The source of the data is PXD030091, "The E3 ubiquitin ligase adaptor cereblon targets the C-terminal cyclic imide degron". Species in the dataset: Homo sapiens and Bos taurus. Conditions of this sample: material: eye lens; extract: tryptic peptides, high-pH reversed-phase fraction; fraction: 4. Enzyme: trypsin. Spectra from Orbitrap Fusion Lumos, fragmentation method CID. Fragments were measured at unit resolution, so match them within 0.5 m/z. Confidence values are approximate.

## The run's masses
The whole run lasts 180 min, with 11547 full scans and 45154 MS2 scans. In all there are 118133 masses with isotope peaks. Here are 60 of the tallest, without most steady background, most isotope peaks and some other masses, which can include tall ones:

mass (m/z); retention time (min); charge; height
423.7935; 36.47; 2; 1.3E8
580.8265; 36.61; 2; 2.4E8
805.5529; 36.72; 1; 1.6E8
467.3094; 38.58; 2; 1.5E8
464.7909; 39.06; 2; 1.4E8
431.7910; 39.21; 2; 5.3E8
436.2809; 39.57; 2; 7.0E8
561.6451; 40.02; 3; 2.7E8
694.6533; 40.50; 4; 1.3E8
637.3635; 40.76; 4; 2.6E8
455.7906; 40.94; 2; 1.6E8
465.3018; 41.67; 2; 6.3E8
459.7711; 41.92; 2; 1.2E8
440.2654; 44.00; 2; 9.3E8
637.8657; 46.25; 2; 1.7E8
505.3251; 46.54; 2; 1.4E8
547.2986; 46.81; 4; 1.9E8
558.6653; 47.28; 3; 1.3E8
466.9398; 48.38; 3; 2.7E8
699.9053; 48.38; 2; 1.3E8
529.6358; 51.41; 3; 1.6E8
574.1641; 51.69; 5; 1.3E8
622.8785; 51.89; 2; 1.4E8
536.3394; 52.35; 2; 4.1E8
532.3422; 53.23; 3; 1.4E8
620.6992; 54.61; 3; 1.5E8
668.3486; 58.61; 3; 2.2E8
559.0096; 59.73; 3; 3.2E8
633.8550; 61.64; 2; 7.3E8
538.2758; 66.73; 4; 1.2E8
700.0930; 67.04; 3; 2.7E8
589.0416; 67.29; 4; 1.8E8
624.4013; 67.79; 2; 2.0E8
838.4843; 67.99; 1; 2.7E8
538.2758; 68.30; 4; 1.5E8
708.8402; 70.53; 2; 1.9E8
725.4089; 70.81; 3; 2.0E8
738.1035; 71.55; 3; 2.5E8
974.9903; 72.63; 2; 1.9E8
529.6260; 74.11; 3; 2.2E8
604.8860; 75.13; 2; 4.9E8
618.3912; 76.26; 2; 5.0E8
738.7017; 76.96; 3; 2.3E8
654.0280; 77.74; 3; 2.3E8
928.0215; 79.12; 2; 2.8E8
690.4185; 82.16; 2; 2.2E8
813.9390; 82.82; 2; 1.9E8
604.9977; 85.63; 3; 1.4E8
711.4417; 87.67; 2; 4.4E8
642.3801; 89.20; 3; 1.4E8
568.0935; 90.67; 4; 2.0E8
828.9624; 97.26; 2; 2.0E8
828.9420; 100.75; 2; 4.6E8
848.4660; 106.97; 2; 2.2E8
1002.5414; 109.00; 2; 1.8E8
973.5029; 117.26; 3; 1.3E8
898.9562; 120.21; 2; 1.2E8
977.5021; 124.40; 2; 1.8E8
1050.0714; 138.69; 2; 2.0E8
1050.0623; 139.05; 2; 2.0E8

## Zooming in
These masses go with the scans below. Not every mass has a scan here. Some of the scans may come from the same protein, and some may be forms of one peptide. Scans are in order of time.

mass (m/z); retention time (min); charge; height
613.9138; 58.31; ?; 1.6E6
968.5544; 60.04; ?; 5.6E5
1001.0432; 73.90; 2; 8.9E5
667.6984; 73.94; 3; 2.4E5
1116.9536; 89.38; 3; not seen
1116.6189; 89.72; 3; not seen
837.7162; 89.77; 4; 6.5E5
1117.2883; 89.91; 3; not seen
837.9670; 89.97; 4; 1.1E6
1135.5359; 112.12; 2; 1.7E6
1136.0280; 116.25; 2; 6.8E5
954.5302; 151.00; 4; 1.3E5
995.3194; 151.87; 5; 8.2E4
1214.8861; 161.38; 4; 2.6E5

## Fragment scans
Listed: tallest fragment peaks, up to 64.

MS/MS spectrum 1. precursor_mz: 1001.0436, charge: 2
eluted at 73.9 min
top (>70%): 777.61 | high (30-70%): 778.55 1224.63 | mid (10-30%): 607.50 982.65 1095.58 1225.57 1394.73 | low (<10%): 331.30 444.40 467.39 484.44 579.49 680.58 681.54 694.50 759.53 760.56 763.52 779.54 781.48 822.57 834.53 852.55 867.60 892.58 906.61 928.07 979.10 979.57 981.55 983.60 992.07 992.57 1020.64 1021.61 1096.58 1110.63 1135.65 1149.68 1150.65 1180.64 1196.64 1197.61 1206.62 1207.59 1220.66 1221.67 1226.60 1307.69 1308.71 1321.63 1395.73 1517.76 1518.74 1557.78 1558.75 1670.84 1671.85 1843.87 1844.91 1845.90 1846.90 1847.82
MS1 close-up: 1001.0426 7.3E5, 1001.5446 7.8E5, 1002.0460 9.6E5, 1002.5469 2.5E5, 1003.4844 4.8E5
Matches:
1. (tmt)-TLYSSAENEPPVPLVR [99%]
From: Carbonic anhydrase 3 (CA3, Q3SZX4)
Ions assigned:
- y7, 777.61
- b9, 1224.63
- y7 isotope, 778.55
- b9 isotope, 1225.57
- y13, 1394.73
- b8, 1095.58
- b3, 607.50
- b7, 981.55
- y14, 1557.78
- y9, 1020.64
- y4, 484.44
- b2, 444.40
- y13 isotope, 1395.73
- b12, 1517.76
- y12, 1307.69
- b4, 694.50
- a9, 1196.64
- y14 isotope, 1558.75
- b8 isotope, 1096.58
- y11, 1220.66
- b6, 852.55
- b5, 781.48
- y10, 1149.68
- b12 isotope, 1518.74
- y15, 1670.84
- b9-H2O, 1206.62
- y7-NH3, 760.56
- y9 isotope, 1021.61
- y12 isotope, 1308.71
- b1, 331.30
- y15 isotope, 1671.85
- y8, 906.61
- b5-H2O, 763.52
- a3, 579.49
- b10, 1321.63
- prec-H2O 2+, 992.07
- y10 isotope, 1150.65
- y4-NH3, 467.39
- y6, 680.58
- b6-H2O, 834.53
- y11 isotope, 1221.67
- y7-H2O, 759.53

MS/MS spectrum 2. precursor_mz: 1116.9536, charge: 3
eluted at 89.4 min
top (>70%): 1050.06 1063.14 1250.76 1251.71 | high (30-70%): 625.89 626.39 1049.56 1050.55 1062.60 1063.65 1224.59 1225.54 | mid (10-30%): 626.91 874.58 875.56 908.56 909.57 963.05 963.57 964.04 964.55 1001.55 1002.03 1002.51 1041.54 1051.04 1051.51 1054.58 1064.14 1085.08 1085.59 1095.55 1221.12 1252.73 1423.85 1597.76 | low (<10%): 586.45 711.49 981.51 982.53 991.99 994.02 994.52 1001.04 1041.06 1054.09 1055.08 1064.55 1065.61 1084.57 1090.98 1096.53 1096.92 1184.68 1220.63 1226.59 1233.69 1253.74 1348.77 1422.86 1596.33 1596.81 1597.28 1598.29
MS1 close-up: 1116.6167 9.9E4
Matches:
1. (tmt)-TLYSSAENEPPVPLVRN(deam)WRPPQPIK(tmt) with an M+1 precursor [55%]
From: Carbonic anhydrase 3 (CA3, Q3SZX4), if the peptide is right
Ions assigned:
- y8, 1250.76
- y8 isotope, 1251.71
- y16 2+, 1063.14
- y8 2+, 625.89
- b17 2+, 1049.56
- b9, 1224.59
- b9 isotope, 1225.54
- y6, 908.56
- b7-H2O, 963.57
- y6 isotope, 909.57
- b8, 1095.55
- b19 2+, 1221.12
- b7, 981.51
- y18 2+, 1184.68
- b8 isotope, 1096.53
- y3, 586.45
- b7 isotope, 982.53
- b13-H2O, 1596.81
- y9-NH3, 1348.77
- b16 2+, 991.99
- y8-NH3, 1233.69

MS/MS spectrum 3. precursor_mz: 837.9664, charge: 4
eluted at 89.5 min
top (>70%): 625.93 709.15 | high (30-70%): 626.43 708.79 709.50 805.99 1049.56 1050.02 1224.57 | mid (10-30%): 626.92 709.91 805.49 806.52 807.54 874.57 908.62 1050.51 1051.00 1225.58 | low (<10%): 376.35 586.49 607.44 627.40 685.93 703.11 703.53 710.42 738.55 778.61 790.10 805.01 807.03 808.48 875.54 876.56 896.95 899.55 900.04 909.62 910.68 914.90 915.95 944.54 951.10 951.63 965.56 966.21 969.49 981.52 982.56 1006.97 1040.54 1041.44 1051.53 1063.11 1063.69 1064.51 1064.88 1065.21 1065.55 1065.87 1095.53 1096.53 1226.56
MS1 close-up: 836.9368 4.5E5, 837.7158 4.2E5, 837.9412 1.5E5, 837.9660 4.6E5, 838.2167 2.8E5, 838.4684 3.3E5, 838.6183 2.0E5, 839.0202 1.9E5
Matches:
1. (tmt)-TLYSSAENEPPVPLVRN(deam)WRPPQPIK(tmt) with an M+1 precursor [70%]
From: Carbonic anhydrase 3 (CA3, Q3SZX4), if the peptide is right
Ions assigned:
- y16 3+, 709.15
- y8 2+, 625.93
- b17 2+, 1050.02
- b9, 1224.57
- b9 isotope, 1225.58
- y6, 908.62
- y7, 1064.88
- b7, 981.52
- y6 isotope, 909.62
- y14 2+, 965.56
- b8, 1095.53
- y3, 586.49
- b3, 607.44
- b7 isotope, 982.56
- y1, 376.35

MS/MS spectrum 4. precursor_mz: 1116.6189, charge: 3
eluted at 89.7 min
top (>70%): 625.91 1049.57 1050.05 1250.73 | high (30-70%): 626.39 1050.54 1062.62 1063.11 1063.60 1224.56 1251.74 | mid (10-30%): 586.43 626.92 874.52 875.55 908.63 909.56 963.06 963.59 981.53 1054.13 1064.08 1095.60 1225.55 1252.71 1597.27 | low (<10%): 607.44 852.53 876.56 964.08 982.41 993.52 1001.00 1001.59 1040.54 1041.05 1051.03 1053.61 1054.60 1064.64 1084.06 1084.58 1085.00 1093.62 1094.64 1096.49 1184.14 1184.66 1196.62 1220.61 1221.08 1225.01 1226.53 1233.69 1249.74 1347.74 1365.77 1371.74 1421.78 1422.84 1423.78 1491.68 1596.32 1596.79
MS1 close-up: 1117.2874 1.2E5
Relative to scan 1, the neutral mass is about 1346.76 Da heavier. Shared peaks include that scan's b3, b6, b7, b8 and b9.
Matches:
1. (tmt)-TLYSSAENEPPVPLVRN(deam)WRPPQPIK(tmt) [90%]
From: Carbonic anhydrase 3 (CA3, Q3SZX4)
Ions assigned:
- y8, 1250.73
- b17 2+, 1049.57
- y8 2+, 625.91
- y16 2+, 1062.62
- y8 isotope, 1251.74
- b9, 1224.56
- y6, 908.63
- b8, 1095.60
- b7, 981.53
- y6 isotope, 909.56
- y3, 586.43
- b13-H2O, 1596.79
- b8 isotope, 1096.49
- b19 2+, 1221.08
- b7 isotope, 982.41
- y18 2+, 1184.66
- b3, 607.44
- y9, 1365.77
- b17-H2O 2+, 1040.54
- b6, 852.53
- a9, 1196.62
- y22 2+, 1371.74
- y9-H2O, 1347.74
- y8-NH3, 1233.69

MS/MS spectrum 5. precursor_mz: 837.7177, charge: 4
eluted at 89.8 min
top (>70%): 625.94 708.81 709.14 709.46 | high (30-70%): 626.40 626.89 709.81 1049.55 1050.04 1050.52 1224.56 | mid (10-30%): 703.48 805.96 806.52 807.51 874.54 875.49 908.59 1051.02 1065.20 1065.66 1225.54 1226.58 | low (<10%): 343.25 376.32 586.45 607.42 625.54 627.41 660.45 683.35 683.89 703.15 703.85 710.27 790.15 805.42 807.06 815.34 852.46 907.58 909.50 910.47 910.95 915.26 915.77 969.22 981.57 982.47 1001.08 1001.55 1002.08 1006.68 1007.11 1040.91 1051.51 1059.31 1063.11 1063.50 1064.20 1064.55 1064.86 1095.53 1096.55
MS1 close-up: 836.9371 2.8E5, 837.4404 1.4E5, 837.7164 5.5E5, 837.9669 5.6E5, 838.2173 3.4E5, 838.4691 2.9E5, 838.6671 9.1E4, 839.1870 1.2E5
The same neutral mass as scan 4, in a different charge state and at about the same time. Shared peaks include scan 4's b6, b7, b8, b9, b17 2+, y3, y6 and y8 2+.
Matches:
1. (tmt)-TLYSSAENEPPVPLVRN(deam)WRPPQPIK(tmt) [85%]
From: Carbonic anhydrase 3 (CA3, Q3SZX4)
Ions assigned:
- y16 3+, 709.14
- y8 2+, 625.94
- b17 2+, 1050.04
- b9, 1224.56
- b9 isotope, 1225.54
- y6, 908.59
- b7, 981.57
- y7, 1064.86
- y6 isotope, 909.50
- b8, 1095.53
- y3, 586.45
- b3, 607.42
- b8 isotope, 1096.55
- y1, 376.32
- b7 isotope, 982.47
- b6, 852.46

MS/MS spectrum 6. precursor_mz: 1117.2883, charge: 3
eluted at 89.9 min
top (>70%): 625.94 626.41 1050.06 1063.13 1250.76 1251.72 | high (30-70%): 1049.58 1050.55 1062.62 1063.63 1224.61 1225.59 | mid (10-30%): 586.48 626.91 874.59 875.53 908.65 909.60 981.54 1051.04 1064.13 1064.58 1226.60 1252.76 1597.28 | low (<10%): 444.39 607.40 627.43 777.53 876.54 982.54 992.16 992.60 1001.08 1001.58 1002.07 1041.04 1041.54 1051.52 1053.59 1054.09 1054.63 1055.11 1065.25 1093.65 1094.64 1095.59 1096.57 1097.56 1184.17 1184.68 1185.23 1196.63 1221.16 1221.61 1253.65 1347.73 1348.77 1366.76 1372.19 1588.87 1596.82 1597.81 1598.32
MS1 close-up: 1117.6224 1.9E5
Matches:
1. (tmt)-TLYSSAENEPPVPLVRN(deam)WRPPQPIK(tmt) with an M+2 precursor [75%]
From: Carbonic anhydrase 3 (CA3, Q3SZX4), if the peptide is right
Ions assigned:
- y8, 1250.76
- y8 2+, 625.94
- y16 2+, 1063.13
- y8 isotope, 1251.72
- b17 2+, 1049.58
- b9, 1224.61
- b9 isotope, 1225.59
- y6, 908.65
- y6 isotope, 909.60
- b7, 981.54
- y3, 586.48
- b8, 1095.59
- b13-NH3, 1597.81
- y18 2+, 1184.68
- b16 2+, 992.16
- b7 isotope, 982.54
- a9, 1196.63
- b13-H2O, 1596.82
- b3, 607.40
- y9-NH3, 1348.77
- y9-H2O, 1347.73
- b2, 444.39

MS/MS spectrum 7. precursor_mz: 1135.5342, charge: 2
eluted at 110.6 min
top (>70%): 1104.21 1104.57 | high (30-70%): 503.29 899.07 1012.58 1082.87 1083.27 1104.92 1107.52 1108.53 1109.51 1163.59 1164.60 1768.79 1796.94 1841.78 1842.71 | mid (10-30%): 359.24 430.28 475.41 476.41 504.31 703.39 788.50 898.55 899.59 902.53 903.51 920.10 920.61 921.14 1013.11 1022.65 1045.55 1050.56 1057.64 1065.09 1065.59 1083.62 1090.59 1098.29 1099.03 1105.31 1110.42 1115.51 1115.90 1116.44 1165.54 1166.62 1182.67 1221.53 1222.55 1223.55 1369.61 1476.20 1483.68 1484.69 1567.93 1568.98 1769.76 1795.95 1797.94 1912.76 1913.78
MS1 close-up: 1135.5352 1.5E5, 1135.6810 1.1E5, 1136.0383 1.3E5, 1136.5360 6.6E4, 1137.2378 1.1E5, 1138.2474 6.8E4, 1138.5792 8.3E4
Matches:
1. (tmt)-EAPFNNFNPSC(cam)LFPAC(cam)R [90%]
From: Carbonic anhydrase 3 (CA3, Q3SZX4)
Ions assigned:
- y9, 1107.52
- b8, 1163.59
- y4, 503.29
- b2, 430.28
- y15 2+, 921.14
- b1, 359.24
- y9-NH3, 1090.59
- y10, 1221.53
- b5, 788.50
- b6, 902.53

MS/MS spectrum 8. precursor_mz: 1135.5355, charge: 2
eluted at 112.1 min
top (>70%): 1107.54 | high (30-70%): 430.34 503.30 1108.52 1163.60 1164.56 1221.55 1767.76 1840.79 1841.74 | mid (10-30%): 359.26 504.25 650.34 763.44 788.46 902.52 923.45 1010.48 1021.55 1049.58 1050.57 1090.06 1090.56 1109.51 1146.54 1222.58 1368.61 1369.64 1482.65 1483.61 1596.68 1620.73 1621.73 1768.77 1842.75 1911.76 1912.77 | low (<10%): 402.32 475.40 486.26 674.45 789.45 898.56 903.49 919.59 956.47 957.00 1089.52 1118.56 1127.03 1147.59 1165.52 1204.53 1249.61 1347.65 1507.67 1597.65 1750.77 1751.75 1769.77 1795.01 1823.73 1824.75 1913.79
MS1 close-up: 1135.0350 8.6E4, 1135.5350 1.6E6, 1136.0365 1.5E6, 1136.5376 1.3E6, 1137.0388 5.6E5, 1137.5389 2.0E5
Same precursor as scan 7, but 2 min later. Recurring here: that scan's b1, b2, b5, b6, b8, y4, y9 and y10.
Matches:
1. (tmt)-EAPFNNFNPSC(cam)LFPAC(cam)R [99%]
From: Carbonic anhydrase 3 (CA3, Q3SZX4)
Ions assigned:
- y9, 1107.54
- b8, 1163.60
- y15, 1840.79
- y4, 503.30
- y9 isotope, 1108.52
- y15 isotope, 1841.74
- y10, 1221.55
- b13, 1767.76
- b8 isotope, 1164.56
- b2, 430.34
- b7, 1049.58
- b13 isotope, 1768.77
- b1, 359.26
- y11, 1368.61
- y5, 650.34
- y12, 1482.65
- y10 isotope, 1222.58
- b5, 788.46
- y16, 1911.76
- b6, 902.52
- y9-NH3, 1090.56
- y13, 1596.68
- y11 isotope, 1369.64
- y7, 923.45
- y6, 763.44
- y16 isotope, 1912.77
- a7, 1021.55
- b12, 1620.73
- y8, 1010.48
- y12 isotope, 1483.61
- b8-NH3, 1146.54
- b7 isotope, 1050.57
- b12 isotope, 1621.73
- y4 isotope, 504.25
- b4, 674.45
- b6 isotope, 903.49
- y13 isotope, 1597.65
- y4-NH3, 486.26
- y15-NH3, 1823.73
- y16 2+, 956.47
- y10-NH3, 1204.53
- b13-NH3, 1750.77
- b11, 1507.67
- a2, 402.32
- b5 isotope, 789.45
- b8-NH3 isotope, 1147.59
- b13-NH3 isotope, 1751.75
- y15-NH3 isotope, 1824.75
- y9-H2O, 1089.52
- b10, 1347.65

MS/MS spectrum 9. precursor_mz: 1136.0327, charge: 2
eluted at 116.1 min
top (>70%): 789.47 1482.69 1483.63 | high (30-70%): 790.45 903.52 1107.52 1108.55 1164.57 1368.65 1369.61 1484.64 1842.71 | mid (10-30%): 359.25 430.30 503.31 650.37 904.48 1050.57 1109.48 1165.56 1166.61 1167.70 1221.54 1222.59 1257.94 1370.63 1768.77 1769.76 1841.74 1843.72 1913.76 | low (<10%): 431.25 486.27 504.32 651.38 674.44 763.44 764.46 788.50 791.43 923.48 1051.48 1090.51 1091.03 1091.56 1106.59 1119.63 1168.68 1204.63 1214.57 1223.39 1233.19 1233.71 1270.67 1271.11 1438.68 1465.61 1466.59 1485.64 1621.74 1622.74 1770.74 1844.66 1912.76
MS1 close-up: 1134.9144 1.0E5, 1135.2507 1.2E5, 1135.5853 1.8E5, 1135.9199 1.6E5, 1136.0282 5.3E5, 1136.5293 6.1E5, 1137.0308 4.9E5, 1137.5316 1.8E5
Relative to scan 8, this peptide measures about 0.99 Da heavier. The peaks in common include that scan's y4, y5, y6, y7, y9, y10, y11 and y12.
Matches:
1. (tmt)-EAPFN(deam)NFNPSC(cam)LFPAC(cam)R [50%]
2. (tmt)-EAPFNN(deam)FNPSC(cam)LFPAC(cam)R [45%]
The site of the modification is ambiguous.
From: Carbonic anhydrase 3 (CA3, Q3SZX4)
Ions assigned (top candidate):
- b5, 789.47
- y12 isotope, 1483.63
- y12, 1482.69
- b6, 903.52
- y11, 1368.65
- y9, 1107.52
- y11 isotope, 1369.61
- b5 isotope, 790.45
- y9 isotope, 1108.55
- b8, 1164.57
- b2, 430.30
- y4, 503.31
- b6 isotope, 904.48
- y15, 1841.74
- b8 isotope, 1165.56
- b13 isotope, 1769.76
- y10, 1221.54
- b1, 359.25
- b13, 1768.77
- y10 isotope, 1222.59
- b7, 1050.57
- y5, 650.37
- y12-NH3 isotope, 1466.59
- y12-NH3, 1465.61
- b4, 674.44
- y9-NH3, 1090.51
- b7 isotope, 1051.48
- y7, 923.48
- y16, 1912.76
- a9, 1233.71
- y10-NH3, 1204.63
- b12 isotope, 1622.74
- y6, 763.44
- y4 isotope, 504.32
- b2 isotope, 431.25
- b12, 1621.74
- y4-NH3, 486.27

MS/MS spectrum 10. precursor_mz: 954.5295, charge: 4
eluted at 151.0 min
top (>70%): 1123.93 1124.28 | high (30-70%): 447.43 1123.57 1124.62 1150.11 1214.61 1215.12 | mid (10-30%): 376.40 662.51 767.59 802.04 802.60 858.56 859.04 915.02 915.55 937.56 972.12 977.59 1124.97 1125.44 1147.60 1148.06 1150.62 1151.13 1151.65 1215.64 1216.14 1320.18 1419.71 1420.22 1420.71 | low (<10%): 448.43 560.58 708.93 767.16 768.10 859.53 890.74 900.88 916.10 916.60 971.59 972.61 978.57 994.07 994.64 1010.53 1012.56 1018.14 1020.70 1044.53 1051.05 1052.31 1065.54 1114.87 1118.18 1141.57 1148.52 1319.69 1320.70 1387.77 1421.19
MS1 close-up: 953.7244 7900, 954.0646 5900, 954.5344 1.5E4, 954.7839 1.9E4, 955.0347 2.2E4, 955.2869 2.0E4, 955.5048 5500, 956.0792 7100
Matches:
1. (tmt)-TTPPC(cam)EEC(cam)IVWLLLK(tmt)EPITVSSDQIAK(tmt) [99%]
From: Carbonic anhydrase 3 (CA3, Q3SZX4)
Ions assigned:
- y2, 447.43
- b16 2+, 1215.12
- b15 2+, 1150.11
- b12 2+, 858.56
- b20 2+, 1420.22
- y7, 977.59
- y1, 376.40
- b6, 915.55
- b13 2+, 915.02
- b18 2+, 1320.18
- b11 2+, 802.04
- y13 2+, 937.56
- y7 isotope, 978.57
- b14 2+, 971.59
- y3, 560.58
- y2 isotope, 448.43
- y11, 1387.77
- b7, 1044.53
- y14 2+, 994.07
- y15 2+, 1051.05
- y6, 890.74
- b10 2+, 708.93

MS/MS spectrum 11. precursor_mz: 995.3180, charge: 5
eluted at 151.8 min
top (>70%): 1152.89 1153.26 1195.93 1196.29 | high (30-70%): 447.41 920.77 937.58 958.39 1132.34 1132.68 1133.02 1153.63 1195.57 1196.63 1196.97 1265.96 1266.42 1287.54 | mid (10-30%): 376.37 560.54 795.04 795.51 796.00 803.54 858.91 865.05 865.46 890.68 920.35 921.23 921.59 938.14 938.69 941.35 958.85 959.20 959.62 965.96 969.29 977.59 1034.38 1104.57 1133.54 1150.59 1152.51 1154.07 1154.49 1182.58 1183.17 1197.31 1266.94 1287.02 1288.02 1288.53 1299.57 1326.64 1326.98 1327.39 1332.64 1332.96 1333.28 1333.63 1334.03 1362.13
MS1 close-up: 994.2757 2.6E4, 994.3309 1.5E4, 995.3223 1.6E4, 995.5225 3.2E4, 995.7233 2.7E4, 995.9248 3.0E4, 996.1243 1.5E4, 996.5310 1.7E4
Matches:
1. (tmt)-DYWTYHGSFTTPPC(cam)EEC(cam)IVWLLLK(tmt)EPITVSSDQIAK(tmt) with an M+1 precursor [90%]
From: Carbonic anhydrase 3 (CA3, Q3SZX4)
Ions assigned:
- y27 3+, 1196.29
- b25 3+, 1195.93
- b5, 958.39
- y2, 447.41
- b27 3+, 1265.96
- b19 2+, 1287.54
- y13 2+, 937.58
- b11 2+, 795.04
- y3, 560.54
- b29 3+, 1332.64
- b7, 1152.51
- b4, 795.51
- y7, 977.59
- y1, 376.37
- y5, 803.54
- b28 3+, 1299.57
- y6, 890.68

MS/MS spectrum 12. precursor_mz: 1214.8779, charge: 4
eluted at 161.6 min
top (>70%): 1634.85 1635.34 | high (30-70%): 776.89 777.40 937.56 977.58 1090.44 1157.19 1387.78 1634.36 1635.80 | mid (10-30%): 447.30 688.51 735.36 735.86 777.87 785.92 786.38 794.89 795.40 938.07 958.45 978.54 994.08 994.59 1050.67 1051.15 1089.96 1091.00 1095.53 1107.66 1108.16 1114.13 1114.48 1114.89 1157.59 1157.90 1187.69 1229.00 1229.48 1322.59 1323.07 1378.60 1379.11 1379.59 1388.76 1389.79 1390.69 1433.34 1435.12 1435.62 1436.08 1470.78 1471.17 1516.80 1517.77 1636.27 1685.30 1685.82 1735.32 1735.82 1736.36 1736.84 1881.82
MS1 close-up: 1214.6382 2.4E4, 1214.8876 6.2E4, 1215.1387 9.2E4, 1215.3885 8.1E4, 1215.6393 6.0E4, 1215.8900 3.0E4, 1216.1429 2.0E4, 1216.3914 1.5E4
Compared with scan 10, the neutral mass is about 1041.39 Da heavier. Shared peaks include scan 10's y2, y7, y11, y13 2+, y14 2+ and y15 2+. Shifted by that mass, divided by the ion's charge: that scan's b10 2+ to 1229.48 (b18 2+ here), b11 2+ to 1322.59 (b19 2+ here), b12 2+ to 1379.11 (b20 2+ here), b13 2+ to 1435.62 (b21 2+ here), b16 2+ to 1735.82 (b24 2+ here).
Matches:
1. (tmt)-YWTYHGSFTTPPC(cam)EEC(cam)IVWLLLK(tmt)EPITVSSDQIAK(tmt) [90%]
From: Carbonic anhydrase 3 (CA3, Q3SZX4)
Ions assigned:
- y24-H2O 2+, 1634.85
- y11, 1387.78
- b24 3+, 1157.19
- y7, 977.58
- y13 2+, 937.56
- b24 2+, 1735.82
- y11 isotope, 1388.76
- b23 3+ or b16-H2O 2+, 1114.48
- b20 2+, 1379.11
- b21 2+, 1435.62
- b11 2+, 785.92
- y15 2+, 1050.67
- y14 2+, 994.08
- b18 2+, 1229.48
- y4, 688.51
- b32 3+, 1433.34
- y2, 447.30
- y12, 1516.80
- y12 isotope, 1517.77
- b19 2+, 1322.59
- y7 isotope, 978.54

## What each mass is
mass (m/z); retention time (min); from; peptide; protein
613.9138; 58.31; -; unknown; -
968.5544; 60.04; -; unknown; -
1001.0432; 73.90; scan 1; (tmt)-TLYSSAENEPPVPLVR; CA3
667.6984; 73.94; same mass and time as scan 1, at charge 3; (tmt)-TLYSSAENEPPVPLVR; CA3
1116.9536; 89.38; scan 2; (tmt)-TLYSSAENEPPVPLVRN(deam)WRPPQPIK(tmt) with an M+1 precursor (uncertain); CA3, if the peptide is right
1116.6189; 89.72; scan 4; (tmt)-TLYSSAENEPPVPLVRN(deam)WRPPQPIK(tmt); CA3
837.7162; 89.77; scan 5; (tmt)-TLYSSAENEPPVPLVRN(deam)WRPPQPIK(tmt); CA3
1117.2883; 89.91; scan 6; (tmt)-TLYSSAENEPPVPLVRN(deam)WRPPQPIK(tmt) with an M+2 precursor (uncertain); CA3, if the peptide is right
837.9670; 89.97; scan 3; (tmt)-TLYSSAENEPPVPLVRN(deam)WRPPQPIK(tmt) with an M+1 precursor (uncertain); CA3, if the peptide is right
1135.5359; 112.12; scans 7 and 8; (tmt)-EAPFNNFNPSC(cam)LFPAC(cam)R; CA3
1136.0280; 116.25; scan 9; (tmt)-EAPFN(deam)NFNPSC(cam)LFPAC(cam)R (site uncertain); CA3
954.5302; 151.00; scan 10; (tmt)-TTPPC(cam)EEC(cam)IVWLLLK(tmt)EPITVSSDQIAK(tmt); CA3
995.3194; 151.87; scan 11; (tmt)-DYWTYHGSFTTPPC(cam)EEC(cam)IVWLLLK(tmt)EPITVSSDQIAK(tmt) with an M+1 precursor; CA3
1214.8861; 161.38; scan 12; (tmt)-YWTYHGSFTTPPC(cam)EEC(cam)IVWLLLK(tmt)EPITVSSDQIAK(tmt); CA3

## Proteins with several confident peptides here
- Scans 1, 4, 5, 7, 8, 9, 10, 11 and 12: 6 peptides of Carbonic anhydrase 3 (CA3, Q3SZX4). These scans cover residues 172-224 and 227-251 of its 260 residues. Scans 2, 3 and 6 may belong here too.